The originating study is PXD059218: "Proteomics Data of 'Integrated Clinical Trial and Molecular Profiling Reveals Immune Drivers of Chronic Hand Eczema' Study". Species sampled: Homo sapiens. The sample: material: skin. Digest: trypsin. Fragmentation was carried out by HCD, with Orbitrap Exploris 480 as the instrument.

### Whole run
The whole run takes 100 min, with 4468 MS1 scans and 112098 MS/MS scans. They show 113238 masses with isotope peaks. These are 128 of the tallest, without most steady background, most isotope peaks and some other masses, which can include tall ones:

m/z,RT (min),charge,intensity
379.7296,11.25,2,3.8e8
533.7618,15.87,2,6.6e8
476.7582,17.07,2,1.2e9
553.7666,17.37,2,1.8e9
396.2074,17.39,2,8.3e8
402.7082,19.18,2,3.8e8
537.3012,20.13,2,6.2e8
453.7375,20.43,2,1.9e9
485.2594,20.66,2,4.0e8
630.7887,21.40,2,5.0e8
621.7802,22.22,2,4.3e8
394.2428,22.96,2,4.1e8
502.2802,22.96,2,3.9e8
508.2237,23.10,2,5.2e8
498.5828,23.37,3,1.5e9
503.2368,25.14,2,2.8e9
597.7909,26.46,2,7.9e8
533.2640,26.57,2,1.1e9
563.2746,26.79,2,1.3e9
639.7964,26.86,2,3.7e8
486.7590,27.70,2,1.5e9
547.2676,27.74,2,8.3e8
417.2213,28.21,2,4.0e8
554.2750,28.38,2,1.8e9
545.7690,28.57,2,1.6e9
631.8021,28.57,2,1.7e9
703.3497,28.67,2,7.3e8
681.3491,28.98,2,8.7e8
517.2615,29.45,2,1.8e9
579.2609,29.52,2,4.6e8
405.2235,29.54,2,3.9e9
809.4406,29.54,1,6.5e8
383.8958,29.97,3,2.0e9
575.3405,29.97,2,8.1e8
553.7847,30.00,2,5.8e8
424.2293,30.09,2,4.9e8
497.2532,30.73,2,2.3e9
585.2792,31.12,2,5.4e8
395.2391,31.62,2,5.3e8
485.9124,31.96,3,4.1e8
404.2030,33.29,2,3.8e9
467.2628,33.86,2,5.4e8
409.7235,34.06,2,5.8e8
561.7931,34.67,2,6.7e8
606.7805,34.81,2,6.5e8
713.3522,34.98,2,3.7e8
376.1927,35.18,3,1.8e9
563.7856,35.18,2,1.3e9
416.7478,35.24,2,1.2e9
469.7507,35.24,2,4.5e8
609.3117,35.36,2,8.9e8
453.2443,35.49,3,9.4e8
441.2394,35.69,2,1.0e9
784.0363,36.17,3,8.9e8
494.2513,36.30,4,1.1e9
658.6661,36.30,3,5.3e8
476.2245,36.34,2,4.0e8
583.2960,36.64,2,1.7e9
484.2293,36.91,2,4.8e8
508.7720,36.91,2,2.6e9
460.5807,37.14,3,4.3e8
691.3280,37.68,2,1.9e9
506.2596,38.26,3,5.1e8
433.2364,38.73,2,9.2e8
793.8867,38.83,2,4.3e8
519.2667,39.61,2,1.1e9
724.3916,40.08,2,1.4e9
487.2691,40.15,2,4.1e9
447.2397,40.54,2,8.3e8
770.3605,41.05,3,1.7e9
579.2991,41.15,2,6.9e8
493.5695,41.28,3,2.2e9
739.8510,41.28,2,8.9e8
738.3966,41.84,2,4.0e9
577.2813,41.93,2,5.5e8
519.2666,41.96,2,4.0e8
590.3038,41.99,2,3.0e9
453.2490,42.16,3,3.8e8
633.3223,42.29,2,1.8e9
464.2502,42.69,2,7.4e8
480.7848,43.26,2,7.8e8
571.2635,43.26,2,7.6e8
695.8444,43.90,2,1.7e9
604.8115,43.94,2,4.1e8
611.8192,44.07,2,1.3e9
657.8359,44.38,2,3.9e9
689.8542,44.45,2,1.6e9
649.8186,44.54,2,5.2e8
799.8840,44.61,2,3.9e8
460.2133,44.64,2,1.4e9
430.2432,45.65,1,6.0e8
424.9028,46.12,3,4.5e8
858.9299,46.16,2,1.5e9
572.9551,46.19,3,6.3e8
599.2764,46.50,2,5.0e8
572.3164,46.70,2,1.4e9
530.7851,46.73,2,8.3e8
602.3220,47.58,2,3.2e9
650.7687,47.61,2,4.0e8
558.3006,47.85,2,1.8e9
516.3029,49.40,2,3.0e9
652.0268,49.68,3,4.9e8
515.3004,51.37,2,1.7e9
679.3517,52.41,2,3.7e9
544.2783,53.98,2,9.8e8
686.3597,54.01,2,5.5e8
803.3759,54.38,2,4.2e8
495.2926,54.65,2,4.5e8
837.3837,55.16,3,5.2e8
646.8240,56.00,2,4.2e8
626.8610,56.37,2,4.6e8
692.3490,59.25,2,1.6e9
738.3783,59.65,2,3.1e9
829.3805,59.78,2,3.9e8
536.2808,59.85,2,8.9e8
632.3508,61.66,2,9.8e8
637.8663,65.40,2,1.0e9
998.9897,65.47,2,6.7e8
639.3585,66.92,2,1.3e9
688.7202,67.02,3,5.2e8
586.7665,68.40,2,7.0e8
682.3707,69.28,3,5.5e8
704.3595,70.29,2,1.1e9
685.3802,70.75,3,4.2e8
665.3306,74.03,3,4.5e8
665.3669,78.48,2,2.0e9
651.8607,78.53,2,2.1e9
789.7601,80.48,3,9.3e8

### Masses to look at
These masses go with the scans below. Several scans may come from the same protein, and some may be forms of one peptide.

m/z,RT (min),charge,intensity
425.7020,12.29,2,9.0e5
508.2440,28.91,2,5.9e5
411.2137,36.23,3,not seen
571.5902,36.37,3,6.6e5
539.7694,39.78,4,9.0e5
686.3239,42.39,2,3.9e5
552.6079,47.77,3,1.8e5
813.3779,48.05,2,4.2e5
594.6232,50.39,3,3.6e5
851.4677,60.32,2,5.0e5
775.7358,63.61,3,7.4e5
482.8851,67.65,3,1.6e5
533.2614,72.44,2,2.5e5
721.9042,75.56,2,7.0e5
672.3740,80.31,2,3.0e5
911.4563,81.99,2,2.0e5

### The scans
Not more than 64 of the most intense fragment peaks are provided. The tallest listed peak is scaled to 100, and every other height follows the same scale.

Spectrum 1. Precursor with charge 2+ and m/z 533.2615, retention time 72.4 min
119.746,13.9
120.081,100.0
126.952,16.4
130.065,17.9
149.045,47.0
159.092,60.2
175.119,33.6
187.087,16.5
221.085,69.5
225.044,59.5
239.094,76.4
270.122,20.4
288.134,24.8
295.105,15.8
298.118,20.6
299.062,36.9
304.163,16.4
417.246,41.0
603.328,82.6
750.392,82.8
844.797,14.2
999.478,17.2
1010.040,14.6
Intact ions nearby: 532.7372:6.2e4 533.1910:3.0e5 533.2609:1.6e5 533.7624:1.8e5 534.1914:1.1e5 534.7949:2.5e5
Ions assigned:
y1 175.12
y2 304.16
y3 417.25
y4 603.33
y5 750.39
b2-H2O 298.12
a2 288.13
immonium F 120.08
immonium W 159.09
Possible peptides:
1) EWFWLER (0.99)
Source protein: Ceramide synthase 3 (CERS3, Q8IU89)

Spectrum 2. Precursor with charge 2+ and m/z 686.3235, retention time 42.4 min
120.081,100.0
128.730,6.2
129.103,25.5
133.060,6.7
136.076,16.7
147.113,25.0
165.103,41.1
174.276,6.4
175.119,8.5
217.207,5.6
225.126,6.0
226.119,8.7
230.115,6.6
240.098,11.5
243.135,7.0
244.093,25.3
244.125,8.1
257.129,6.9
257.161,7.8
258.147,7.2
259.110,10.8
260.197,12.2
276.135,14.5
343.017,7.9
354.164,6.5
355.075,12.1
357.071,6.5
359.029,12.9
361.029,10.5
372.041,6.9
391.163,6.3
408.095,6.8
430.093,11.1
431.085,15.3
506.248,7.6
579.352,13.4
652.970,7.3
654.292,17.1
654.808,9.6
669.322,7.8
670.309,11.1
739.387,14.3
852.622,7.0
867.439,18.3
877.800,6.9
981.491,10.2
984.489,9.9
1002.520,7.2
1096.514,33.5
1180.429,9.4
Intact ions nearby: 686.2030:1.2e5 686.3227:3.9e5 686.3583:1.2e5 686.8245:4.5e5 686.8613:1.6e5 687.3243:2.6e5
Ions assigned:
y1 147.11
y2 260.20
y5 579.35
y6 739.39
y8 867.44
y9 981.49
y10 1096.51
b2 276.14
b3 391.16
y1-H2O 129.10
b2-NH3 259.11
internal QD 244.09
immonium F 120.08
immonium Y 136.08
Possible peptides:
1) FQDNGAC[+57.0215]GYVLK (0.99)
Source protein: 1-phosphatidylinositol 4,5-bisphosphate phosphodiesterase delta-1 (PLCD1, P51178)

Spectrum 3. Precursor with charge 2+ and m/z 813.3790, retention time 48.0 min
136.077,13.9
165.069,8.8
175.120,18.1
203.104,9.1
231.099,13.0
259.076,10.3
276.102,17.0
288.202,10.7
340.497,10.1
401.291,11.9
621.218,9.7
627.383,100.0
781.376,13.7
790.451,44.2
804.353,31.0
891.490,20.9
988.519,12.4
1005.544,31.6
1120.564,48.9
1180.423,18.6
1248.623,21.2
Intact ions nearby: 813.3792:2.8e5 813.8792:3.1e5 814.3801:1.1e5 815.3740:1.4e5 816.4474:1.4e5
Ions assigned:
y1 175.12
y2 288.20
y3 401.29
y5 627.38
y6 790.45
y7 891.49
y8 1005.54
y9 1120.56
y10 1248.62
b2 231.10
b5 621.22
y8-NH3 988.52
a2 203.10
precursor-CH4SO²⁺ 781.38
internal M[+15.9949]Q 276.10
immonium Y 136.08
Possible peptides:
1) TEM[+15.9949]QDNTYPEILR (0.99)
Source protein: ATP-dependent RNA helicase DHX15 (DHX15, O43143)

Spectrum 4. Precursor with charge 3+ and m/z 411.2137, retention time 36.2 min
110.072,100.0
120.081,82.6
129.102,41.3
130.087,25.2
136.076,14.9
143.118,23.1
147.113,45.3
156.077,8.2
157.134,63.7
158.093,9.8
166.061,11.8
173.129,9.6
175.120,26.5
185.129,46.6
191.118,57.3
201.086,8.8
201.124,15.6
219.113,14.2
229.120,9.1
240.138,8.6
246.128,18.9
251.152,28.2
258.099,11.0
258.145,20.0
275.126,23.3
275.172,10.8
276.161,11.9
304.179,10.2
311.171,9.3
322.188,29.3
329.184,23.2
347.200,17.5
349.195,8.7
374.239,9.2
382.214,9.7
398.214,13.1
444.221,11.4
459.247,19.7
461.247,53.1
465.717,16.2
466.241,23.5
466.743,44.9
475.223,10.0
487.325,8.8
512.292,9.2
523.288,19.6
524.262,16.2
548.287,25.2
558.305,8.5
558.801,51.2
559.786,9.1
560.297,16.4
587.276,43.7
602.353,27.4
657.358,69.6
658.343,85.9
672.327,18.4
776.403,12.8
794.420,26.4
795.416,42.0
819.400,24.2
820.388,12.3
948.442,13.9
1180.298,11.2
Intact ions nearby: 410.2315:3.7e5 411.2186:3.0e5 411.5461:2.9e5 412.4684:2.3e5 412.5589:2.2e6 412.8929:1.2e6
Ions assigned:
y1 175.12
y2 276.16
y4 512.29
y5 672.33
y6 819.40
y7 948.44
y8²⁺ 524.26
b2 185.13
b5 560.30
y1-NH3 158.09
y7-H2O²⁺ 465.72
a2 157.13
immonium H 110.07
immonium F 120.08
Possible peptides:
1) IAVEFC[+57.0215]HVTR (0.99)
Source protein: Vacuolar protein sorting-associated protein 53 homolog (VPS53, Q5VIR6)

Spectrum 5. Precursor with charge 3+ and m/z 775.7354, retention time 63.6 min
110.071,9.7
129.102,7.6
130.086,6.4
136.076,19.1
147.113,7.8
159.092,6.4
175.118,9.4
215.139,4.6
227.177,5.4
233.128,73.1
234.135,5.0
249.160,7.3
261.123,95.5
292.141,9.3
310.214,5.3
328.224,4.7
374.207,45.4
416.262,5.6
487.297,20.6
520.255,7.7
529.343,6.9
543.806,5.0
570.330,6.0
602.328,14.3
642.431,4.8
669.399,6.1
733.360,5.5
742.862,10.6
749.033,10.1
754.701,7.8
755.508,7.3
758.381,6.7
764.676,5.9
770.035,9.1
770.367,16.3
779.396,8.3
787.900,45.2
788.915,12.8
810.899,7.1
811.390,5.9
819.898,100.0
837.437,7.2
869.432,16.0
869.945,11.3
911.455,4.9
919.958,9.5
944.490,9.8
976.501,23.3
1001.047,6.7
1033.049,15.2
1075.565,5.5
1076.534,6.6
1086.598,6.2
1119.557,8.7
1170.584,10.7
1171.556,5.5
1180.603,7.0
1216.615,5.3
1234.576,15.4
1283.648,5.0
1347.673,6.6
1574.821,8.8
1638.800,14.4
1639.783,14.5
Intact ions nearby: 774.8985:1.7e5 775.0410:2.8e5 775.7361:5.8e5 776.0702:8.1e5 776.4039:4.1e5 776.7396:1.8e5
Ions assigned:
y1 175.12
y5 602.33
y9 1119.56
y10 1234.58
y11 1347.67
y12²⁺ 742.86
y14 1638.80
y14²⁺ 819.90
y15²⁺ 869.43
y18²⁺ 1033.05
b2 261.12
b3 374.21
b4 487.30
b16²⁺ 919.96
b17²⁺ 976.50
y10-CH4SO 1170.58
y14-CH4SO²⁺ 787.90
y14-H2O²⁺ 810.90
y14-NH3²⁺ 811.39
y15-CH4SO²⁺ 837.44
y18-CH4SO²⁺ 1001.05
b5-H2O 570.33
b6-H2O 669.40
b16-NH3²⁺ 911.46
a2 233.13
internal LT 215.14
internal IL 227.18
internal PGH 292.14
internal ILT-H2O 310.21
internal ILT 328.22
internal PGHLD 520.26
immonium H 110.07
immonium Y 136.08
Possible peptides:
1) PYILTVPGHLDEM[+15.9949]QLDIQAR (0.99)
Source protein: Complement C4-B (C4B, P0C0L5) (or a close relative)

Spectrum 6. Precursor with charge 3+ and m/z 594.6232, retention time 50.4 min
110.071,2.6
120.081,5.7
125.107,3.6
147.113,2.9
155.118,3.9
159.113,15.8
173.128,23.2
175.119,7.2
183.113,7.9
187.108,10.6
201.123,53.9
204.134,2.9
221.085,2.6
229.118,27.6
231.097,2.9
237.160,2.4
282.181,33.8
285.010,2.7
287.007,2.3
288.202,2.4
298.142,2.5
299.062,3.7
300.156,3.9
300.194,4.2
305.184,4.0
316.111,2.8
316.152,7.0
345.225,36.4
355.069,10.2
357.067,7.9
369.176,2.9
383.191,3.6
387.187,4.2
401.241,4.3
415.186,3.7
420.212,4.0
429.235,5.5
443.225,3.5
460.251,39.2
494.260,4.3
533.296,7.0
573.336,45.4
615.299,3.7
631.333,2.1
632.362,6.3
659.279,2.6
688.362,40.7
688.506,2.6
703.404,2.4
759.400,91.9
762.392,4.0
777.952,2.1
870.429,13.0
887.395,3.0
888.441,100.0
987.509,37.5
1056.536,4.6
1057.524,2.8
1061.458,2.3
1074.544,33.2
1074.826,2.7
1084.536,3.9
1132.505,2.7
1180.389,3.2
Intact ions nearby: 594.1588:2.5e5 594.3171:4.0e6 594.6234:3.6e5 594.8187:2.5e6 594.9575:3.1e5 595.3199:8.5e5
Ions assigned:
y1 147.11
y2 204.13
y3 305.18
y4 420.21
y5 533.30
y6 632.36
y7 703.40
y12²⁺ 631.33
y14²⁺ 762.39
y2-NH3 187.11
b5-H2O 659.28
b7-H2O 887.40
b9-H2O 1061.46
b10-H2O 1132.51
a2 231.10
immonium F 120.08
Possible peptides:
1) EEFDRLDSSAVLDTGK (0.90)
Source protein: Leucine-rich PPR motif-containing protein, mitochondrial (LRPPRC, P42704)

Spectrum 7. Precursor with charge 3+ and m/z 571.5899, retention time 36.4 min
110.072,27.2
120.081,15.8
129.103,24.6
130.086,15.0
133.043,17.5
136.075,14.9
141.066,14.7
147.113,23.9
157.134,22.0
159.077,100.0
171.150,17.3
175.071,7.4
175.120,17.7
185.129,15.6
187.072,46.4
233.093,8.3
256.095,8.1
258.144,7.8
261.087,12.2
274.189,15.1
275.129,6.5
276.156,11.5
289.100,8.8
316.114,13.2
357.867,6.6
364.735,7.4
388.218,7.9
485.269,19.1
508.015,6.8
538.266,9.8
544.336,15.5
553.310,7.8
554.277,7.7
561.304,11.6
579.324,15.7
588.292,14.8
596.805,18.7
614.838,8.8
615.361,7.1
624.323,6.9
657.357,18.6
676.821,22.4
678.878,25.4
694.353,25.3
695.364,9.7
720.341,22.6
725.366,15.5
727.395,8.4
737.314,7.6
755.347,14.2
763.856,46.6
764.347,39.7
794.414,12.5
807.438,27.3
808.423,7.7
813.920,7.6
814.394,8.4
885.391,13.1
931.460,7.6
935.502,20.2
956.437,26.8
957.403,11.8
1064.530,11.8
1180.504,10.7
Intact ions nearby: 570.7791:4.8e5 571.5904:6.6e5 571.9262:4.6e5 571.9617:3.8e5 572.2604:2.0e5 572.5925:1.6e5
Ions assigned:
y1 147.11
y4 579.32
y5 694.35
y6 807.44
y7 935.50
y8 1064.53
y9²⁺ 596.81
y10²⁺ 676.82
y11²⁺ 720.34
y12²⁺ 763.86
b2 187.07
y1-H2O 129.10
y1-NH3 130.09
y4-H2O 561.30
y9-NH3²⁺ 588.29
y12-NH3²⁺ 755.35
b3-H2O 256.10
a2 159.08
internal SS 175.07
internal C[+57.0215]Q 289.10
immonium F 120.08
immonium C(cam) 133.04
Possible peptides:
1) DASSC[+57.0215]QEQLDEFRK (0.99)
Source protein: Microtubule-actin cross-linking factor 1, isoforms 1/2/3/4/5 (MACF1, Q9UPN3)

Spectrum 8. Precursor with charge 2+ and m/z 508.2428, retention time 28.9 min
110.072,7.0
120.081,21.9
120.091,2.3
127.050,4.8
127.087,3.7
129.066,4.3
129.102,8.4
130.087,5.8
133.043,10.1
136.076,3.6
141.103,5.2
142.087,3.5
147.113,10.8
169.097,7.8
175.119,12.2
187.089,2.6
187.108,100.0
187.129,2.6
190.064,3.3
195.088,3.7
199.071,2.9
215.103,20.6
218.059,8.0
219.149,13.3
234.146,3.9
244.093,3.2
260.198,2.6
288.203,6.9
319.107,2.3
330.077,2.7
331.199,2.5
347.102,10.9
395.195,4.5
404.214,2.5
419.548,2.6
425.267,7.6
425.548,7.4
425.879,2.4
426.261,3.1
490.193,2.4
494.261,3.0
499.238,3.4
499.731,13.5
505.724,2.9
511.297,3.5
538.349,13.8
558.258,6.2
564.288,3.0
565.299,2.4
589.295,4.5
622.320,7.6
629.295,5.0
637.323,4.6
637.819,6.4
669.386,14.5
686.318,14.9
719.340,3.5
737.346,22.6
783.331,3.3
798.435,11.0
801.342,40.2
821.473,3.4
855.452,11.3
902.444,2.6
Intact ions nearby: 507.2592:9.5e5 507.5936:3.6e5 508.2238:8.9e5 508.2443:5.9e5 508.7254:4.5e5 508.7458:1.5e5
Ions assigned:
y1 175.12
y2 288.20
y3 425.27
y4 538.35
y5 669.39
y6 798.44
y7 855.45
b2 218.06
b3 347.10
a1 133.04
a2 190.06
a3 319.11
precursor-H2O²⁺ 499.24
precursor-NH3²⁺ 499.73
immonium H 110.07
Possible peptides:
1) C[+57.0215]GEMLHIR (0.99)
Source protein: Aquaporin-3 (AQP3, Q92482)

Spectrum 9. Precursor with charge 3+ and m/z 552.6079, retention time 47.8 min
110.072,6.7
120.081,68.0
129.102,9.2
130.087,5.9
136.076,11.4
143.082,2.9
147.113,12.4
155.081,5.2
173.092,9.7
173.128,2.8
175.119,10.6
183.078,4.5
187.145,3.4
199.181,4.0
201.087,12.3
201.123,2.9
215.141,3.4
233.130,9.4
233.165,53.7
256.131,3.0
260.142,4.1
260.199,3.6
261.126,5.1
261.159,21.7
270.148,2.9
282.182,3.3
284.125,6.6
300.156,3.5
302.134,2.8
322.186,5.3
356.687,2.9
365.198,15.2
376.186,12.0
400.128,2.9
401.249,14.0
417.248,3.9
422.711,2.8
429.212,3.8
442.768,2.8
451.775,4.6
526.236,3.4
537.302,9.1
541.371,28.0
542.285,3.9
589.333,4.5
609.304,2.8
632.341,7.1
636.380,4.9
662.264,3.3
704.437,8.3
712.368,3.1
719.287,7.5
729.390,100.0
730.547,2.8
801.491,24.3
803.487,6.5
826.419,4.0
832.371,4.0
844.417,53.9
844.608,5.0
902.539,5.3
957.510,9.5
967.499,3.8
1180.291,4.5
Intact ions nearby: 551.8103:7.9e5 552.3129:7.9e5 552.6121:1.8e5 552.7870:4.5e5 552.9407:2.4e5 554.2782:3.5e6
Ions assigned:
y1 147.11
y2 261.16
y4 537.30
y5 636.38
b3 400.13
b5 662.26
b6 719.29
b7 832.37
y1-H2O 129.10
y1-NH3 130.09
immonium H 110.07
immonium Y 136.08
Possible peptides:
1) M[+15.9949]DHVYGLSTVYLNK (0.90)
Source protein: Microtubule-actin cross-linking factor 1, isoforms 1/2/3/4/5 (MACF1, Q9UPN3)
Apparently also in the isolation window: EATPYPALIK (2+), giving b2 201.09, y2 260.20, b3 302.13, y5 541.37, y6 704.44, y7 801.49, y8 902.54

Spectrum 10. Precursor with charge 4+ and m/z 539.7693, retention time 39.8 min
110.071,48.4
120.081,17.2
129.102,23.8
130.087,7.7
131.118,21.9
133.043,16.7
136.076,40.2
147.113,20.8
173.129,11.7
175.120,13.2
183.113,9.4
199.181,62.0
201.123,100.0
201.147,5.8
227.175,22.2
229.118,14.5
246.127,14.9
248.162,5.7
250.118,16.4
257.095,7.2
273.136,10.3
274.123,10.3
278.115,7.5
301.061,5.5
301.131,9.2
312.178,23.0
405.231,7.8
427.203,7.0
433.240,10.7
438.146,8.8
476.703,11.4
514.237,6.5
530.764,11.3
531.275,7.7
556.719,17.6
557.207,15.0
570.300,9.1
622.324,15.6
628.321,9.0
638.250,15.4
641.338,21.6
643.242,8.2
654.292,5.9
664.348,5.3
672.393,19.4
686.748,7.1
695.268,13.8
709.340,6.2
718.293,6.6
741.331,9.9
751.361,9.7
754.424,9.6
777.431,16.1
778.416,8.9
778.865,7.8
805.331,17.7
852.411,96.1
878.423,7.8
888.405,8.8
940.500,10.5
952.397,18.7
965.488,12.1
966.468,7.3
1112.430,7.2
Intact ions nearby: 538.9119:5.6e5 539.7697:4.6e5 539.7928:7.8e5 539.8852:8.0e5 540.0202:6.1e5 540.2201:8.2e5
Ions assigned:
y1 147.11
y4 433.24
y5 570.30
y6 641.34
y7 754.42
y10²⁺ 531.28
y17³⁺ 628.32
b2 274.12
y1-H2O 129.10
y1-NH3 130.09
a2 246.13
immonium H 110.07
immonium C(cam) 133.04
immonium Y 136.08
Possible peptides:
1) LC[+57.0215]LTLHNNEGSYLAHTQGK (0.90)
Source protein: Splicing factor 3A subunit 2 (SF3A2, Q15428)

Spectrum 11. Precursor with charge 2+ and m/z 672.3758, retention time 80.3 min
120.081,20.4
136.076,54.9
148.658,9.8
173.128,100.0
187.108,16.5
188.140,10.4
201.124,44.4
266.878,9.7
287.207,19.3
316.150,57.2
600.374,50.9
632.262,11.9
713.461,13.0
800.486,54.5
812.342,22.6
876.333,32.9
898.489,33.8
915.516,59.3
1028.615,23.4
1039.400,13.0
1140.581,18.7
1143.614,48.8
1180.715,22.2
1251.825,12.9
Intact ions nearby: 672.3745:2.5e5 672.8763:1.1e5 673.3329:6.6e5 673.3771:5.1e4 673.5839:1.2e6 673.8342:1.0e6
Ions assigned:
y8 800.49
y9 915.52
y11 1143.61
b2 201.12
b3 316.15
b9 898.49
a2 173.13
Possible peptides:
1) SLDLDGIIAEVKA (0.85)
2) anything else (0.15)
Source protein: Keratin, type II cytoskeletal 7 (KRT7, P08729) (or a close relative)

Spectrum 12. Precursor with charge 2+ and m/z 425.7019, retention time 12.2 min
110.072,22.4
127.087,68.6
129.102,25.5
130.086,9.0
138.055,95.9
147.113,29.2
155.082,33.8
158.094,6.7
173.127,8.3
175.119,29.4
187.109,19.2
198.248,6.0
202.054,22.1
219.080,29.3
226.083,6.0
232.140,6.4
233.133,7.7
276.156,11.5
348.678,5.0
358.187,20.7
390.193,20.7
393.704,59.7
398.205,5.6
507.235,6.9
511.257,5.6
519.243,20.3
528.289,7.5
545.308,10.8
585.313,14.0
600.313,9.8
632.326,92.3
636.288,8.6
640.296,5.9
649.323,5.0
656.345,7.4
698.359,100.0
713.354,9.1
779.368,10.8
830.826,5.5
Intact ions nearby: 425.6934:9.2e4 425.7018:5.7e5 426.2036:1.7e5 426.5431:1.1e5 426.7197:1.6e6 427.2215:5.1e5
Ions assigned:
y1 147.11
y2 276.16
y4 519.24
y5 632.33
y6 779.37
b2 219.08
y1-H2O 129.10
y1-NH3 130.09
b2-CH4SO 155.08
b6-CH4SO 640.30
precursor-CH4SO²⁺ 393.70
Possible peptides:
1) AM[+15.9949]LENEK (0.99)
Source protein: Moesin (MSN, P26038)

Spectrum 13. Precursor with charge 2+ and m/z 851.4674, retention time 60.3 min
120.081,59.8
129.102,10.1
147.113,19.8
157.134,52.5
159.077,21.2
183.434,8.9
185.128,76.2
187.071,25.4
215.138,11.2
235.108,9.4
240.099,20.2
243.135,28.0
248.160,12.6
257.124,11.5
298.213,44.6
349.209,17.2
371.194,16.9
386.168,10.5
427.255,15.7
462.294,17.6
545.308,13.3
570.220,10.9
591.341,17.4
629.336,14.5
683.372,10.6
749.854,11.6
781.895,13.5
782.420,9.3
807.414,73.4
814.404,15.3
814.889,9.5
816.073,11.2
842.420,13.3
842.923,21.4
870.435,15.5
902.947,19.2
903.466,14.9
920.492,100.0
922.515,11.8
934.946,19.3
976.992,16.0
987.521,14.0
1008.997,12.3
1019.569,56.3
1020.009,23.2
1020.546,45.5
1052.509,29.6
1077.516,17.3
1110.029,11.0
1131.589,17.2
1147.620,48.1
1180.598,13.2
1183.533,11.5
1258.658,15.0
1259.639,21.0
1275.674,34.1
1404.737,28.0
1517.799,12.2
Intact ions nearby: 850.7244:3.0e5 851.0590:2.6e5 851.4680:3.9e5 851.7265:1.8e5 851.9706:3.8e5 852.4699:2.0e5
Ions assigned:
y1 147.11
y2 248.16
y3 349.21
y4 462.29
y5 591.34
y7 807.41
y8 920.49
y9 1019.57
y10 1147.62
y11 1275.67
y12 1404.74
y13 1517.80
b2 185.13
b3 298.21
b4 427.26
b6 683.37
y1-H2O 129.10
y8-NH3 903.47
y11-NH3 1258.66
y11-H2O²⁺ 629.34
a2 157.13
internal LT 215.14
internal LE 243.14
internal QQ 257.12
internal LEQ 371.19
internal EQQ 386.17
Possible peptides:
1) AILEQQVLSEELTTK (0.99)
Source protein: Microtubule-actin cross-linking factor 1, isoforms 1/2/3/4/5 (MACF1, Q9UPN3)

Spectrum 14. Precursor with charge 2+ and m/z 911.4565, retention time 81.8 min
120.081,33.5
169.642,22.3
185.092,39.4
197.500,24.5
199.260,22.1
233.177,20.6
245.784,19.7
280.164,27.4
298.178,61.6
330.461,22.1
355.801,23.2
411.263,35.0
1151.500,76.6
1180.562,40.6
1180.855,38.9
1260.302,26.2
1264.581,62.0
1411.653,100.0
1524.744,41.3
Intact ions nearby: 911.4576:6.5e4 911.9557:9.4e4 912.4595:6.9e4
Ions assigned:
y10 1151.50
y11 1264.58
y12 1411.65
y13 1524.74
b2 185.09
b3 298.18
b4 411.26
b3-H2O 280.16
immonium F 120.08
Possible peptides:
1) PSIIFIDEIDSLC[+57.0215]GSR (0.90)
Source protein: Vacuolar protein sorting-associated protein 4B (VPS4B, O75351)

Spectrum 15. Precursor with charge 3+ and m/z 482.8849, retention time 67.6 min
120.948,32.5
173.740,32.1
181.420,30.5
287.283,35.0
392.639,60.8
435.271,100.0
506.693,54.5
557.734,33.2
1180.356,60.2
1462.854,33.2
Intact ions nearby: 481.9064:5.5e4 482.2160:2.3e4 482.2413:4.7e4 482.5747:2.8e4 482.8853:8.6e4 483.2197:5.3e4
Ions assigned:
y3 435.27
Possible peptides:
1) TMM[+15.9949]SPDGFEIFR (0.35)
2) TM[+15.9949]MSPDGFEIFR (0.20)
3) anything else (0.45)
Too few site-determining ions to place the modification firmly.
Source protein: Trimethylguanosine synthase (TGS1, Q96RS0), if the peptide is right

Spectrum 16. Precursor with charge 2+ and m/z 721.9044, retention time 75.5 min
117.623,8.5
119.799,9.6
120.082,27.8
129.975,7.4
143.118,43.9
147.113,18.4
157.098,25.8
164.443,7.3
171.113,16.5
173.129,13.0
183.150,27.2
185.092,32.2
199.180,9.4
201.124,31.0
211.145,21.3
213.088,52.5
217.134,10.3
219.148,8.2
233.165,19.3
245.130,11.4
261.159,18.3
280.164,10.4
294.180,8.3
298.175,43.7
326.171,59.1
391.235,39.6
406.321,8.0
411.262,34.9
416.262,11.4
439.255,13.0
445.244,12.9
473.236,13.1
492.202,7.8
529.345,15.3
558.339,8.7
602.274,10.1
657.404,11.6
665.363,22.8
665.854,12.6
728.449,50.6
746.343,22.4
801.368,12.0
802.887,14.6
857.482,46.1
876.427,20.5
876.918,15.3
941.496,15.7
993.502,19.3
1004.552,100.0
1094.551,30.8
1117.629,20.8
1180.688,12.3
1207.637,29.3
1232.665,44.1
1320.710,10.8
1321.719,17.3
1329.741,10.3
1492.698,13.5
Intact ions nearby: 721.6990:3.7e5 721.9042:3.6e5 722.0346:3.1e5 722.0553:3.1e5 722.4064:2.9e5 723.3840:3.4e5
Ions assigned:
y4 416.26
y5 529.35
y6 657.40
y7 728.45
y8 857.48
y9 1004.55
y10 1117.63
y11 1232.67
y12²⁺ 665.36
b2 211.15
b3 326.17
b4 439.26
a2 183.15
a3 298.18
a4 411.26
internal PD-CO 185.09
internal PD 213.09
internal IF-CO 233.17
internal IF 261.16
internal PDIF 473.24
immonium F 120.08
Possible peptides:
1) LPDIFEAQIAGLR (0.99)
Source protein: Keratin, type II cytoskeletal 7 (KRT7, P08729) (or a close relative)
Apparently also in the isolation window: GILSGTSDLLLTFDEAEVRK (3+), giving y1 147.11, b2 171.11, y8 993.50, y9 1094.55, y10 1207.64, y11 1320.71

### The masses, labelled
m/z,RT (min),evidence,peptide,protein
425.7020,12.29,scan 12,AM[+15.9949]LENEK,MSN
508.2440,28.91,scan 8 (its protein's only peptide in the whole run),C[+57.0215]GEMLHIR,AQP3 (rests on one peptide)
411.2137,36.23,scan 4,IAVEFC[+57.0215]HVTR,VPS53
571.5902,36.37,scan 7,DASSC[+57.0215]QEQLDEFRK,MACF1
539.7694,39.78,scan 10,LC[+57.0215]LTLHNNEGSYLAHTQGK,SF3A2
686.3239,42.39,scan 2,FQDNGAC[+57.0215]GYVLK,PLCD1
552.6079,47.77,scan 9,M[+15.9949]DHVYGLSTVYLNK,MACF1
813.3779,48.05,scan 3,TEM[+15.9949]QDNTYPEILR,DHX15
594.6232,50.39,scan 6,EEFDRLDSSAVLDTGK,LRPPRC
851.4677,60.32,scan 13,AILEQQVLSEELTTK,MACF1
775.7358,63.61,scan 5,PYILTVPGHLDEM[+15.9949]QLDIQAR,C4B (or a close relative)
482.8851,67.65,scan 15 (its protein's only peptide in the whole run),TMM[+15.9949]SPDGFEIFR (only a guess),"TGS1, if the peptide is right (rests on one peptide)"
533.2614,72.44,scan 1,EWFWLER,CERS3
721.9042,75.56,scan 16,LPDIFEAQIAGLR,KRT7 (or a close relative)
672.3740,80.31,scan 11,SLDLDGIIAEVKA,KRT7 (or a close relative)
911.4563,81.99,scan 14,PSIIFIDEIDSLC[+57.0215]GSR,VPS4B

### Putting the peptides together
- Scans 7, 9 and 13: 3 peptides of Microtubule-actin cross-linking factor 1, isoforms 1/2/3/4/5 (MACF1, Q9UPN3). These scans cover residues 1142-1155, 1463-1477 and 4321-4334 of its 7388 residues.
- Scans 11 and 16: 2 peptides of Keratin, type II cytoskeletal 7 (KRT7, P08729). These scans cover residues 137-149 and 254-266 of its 469 residues.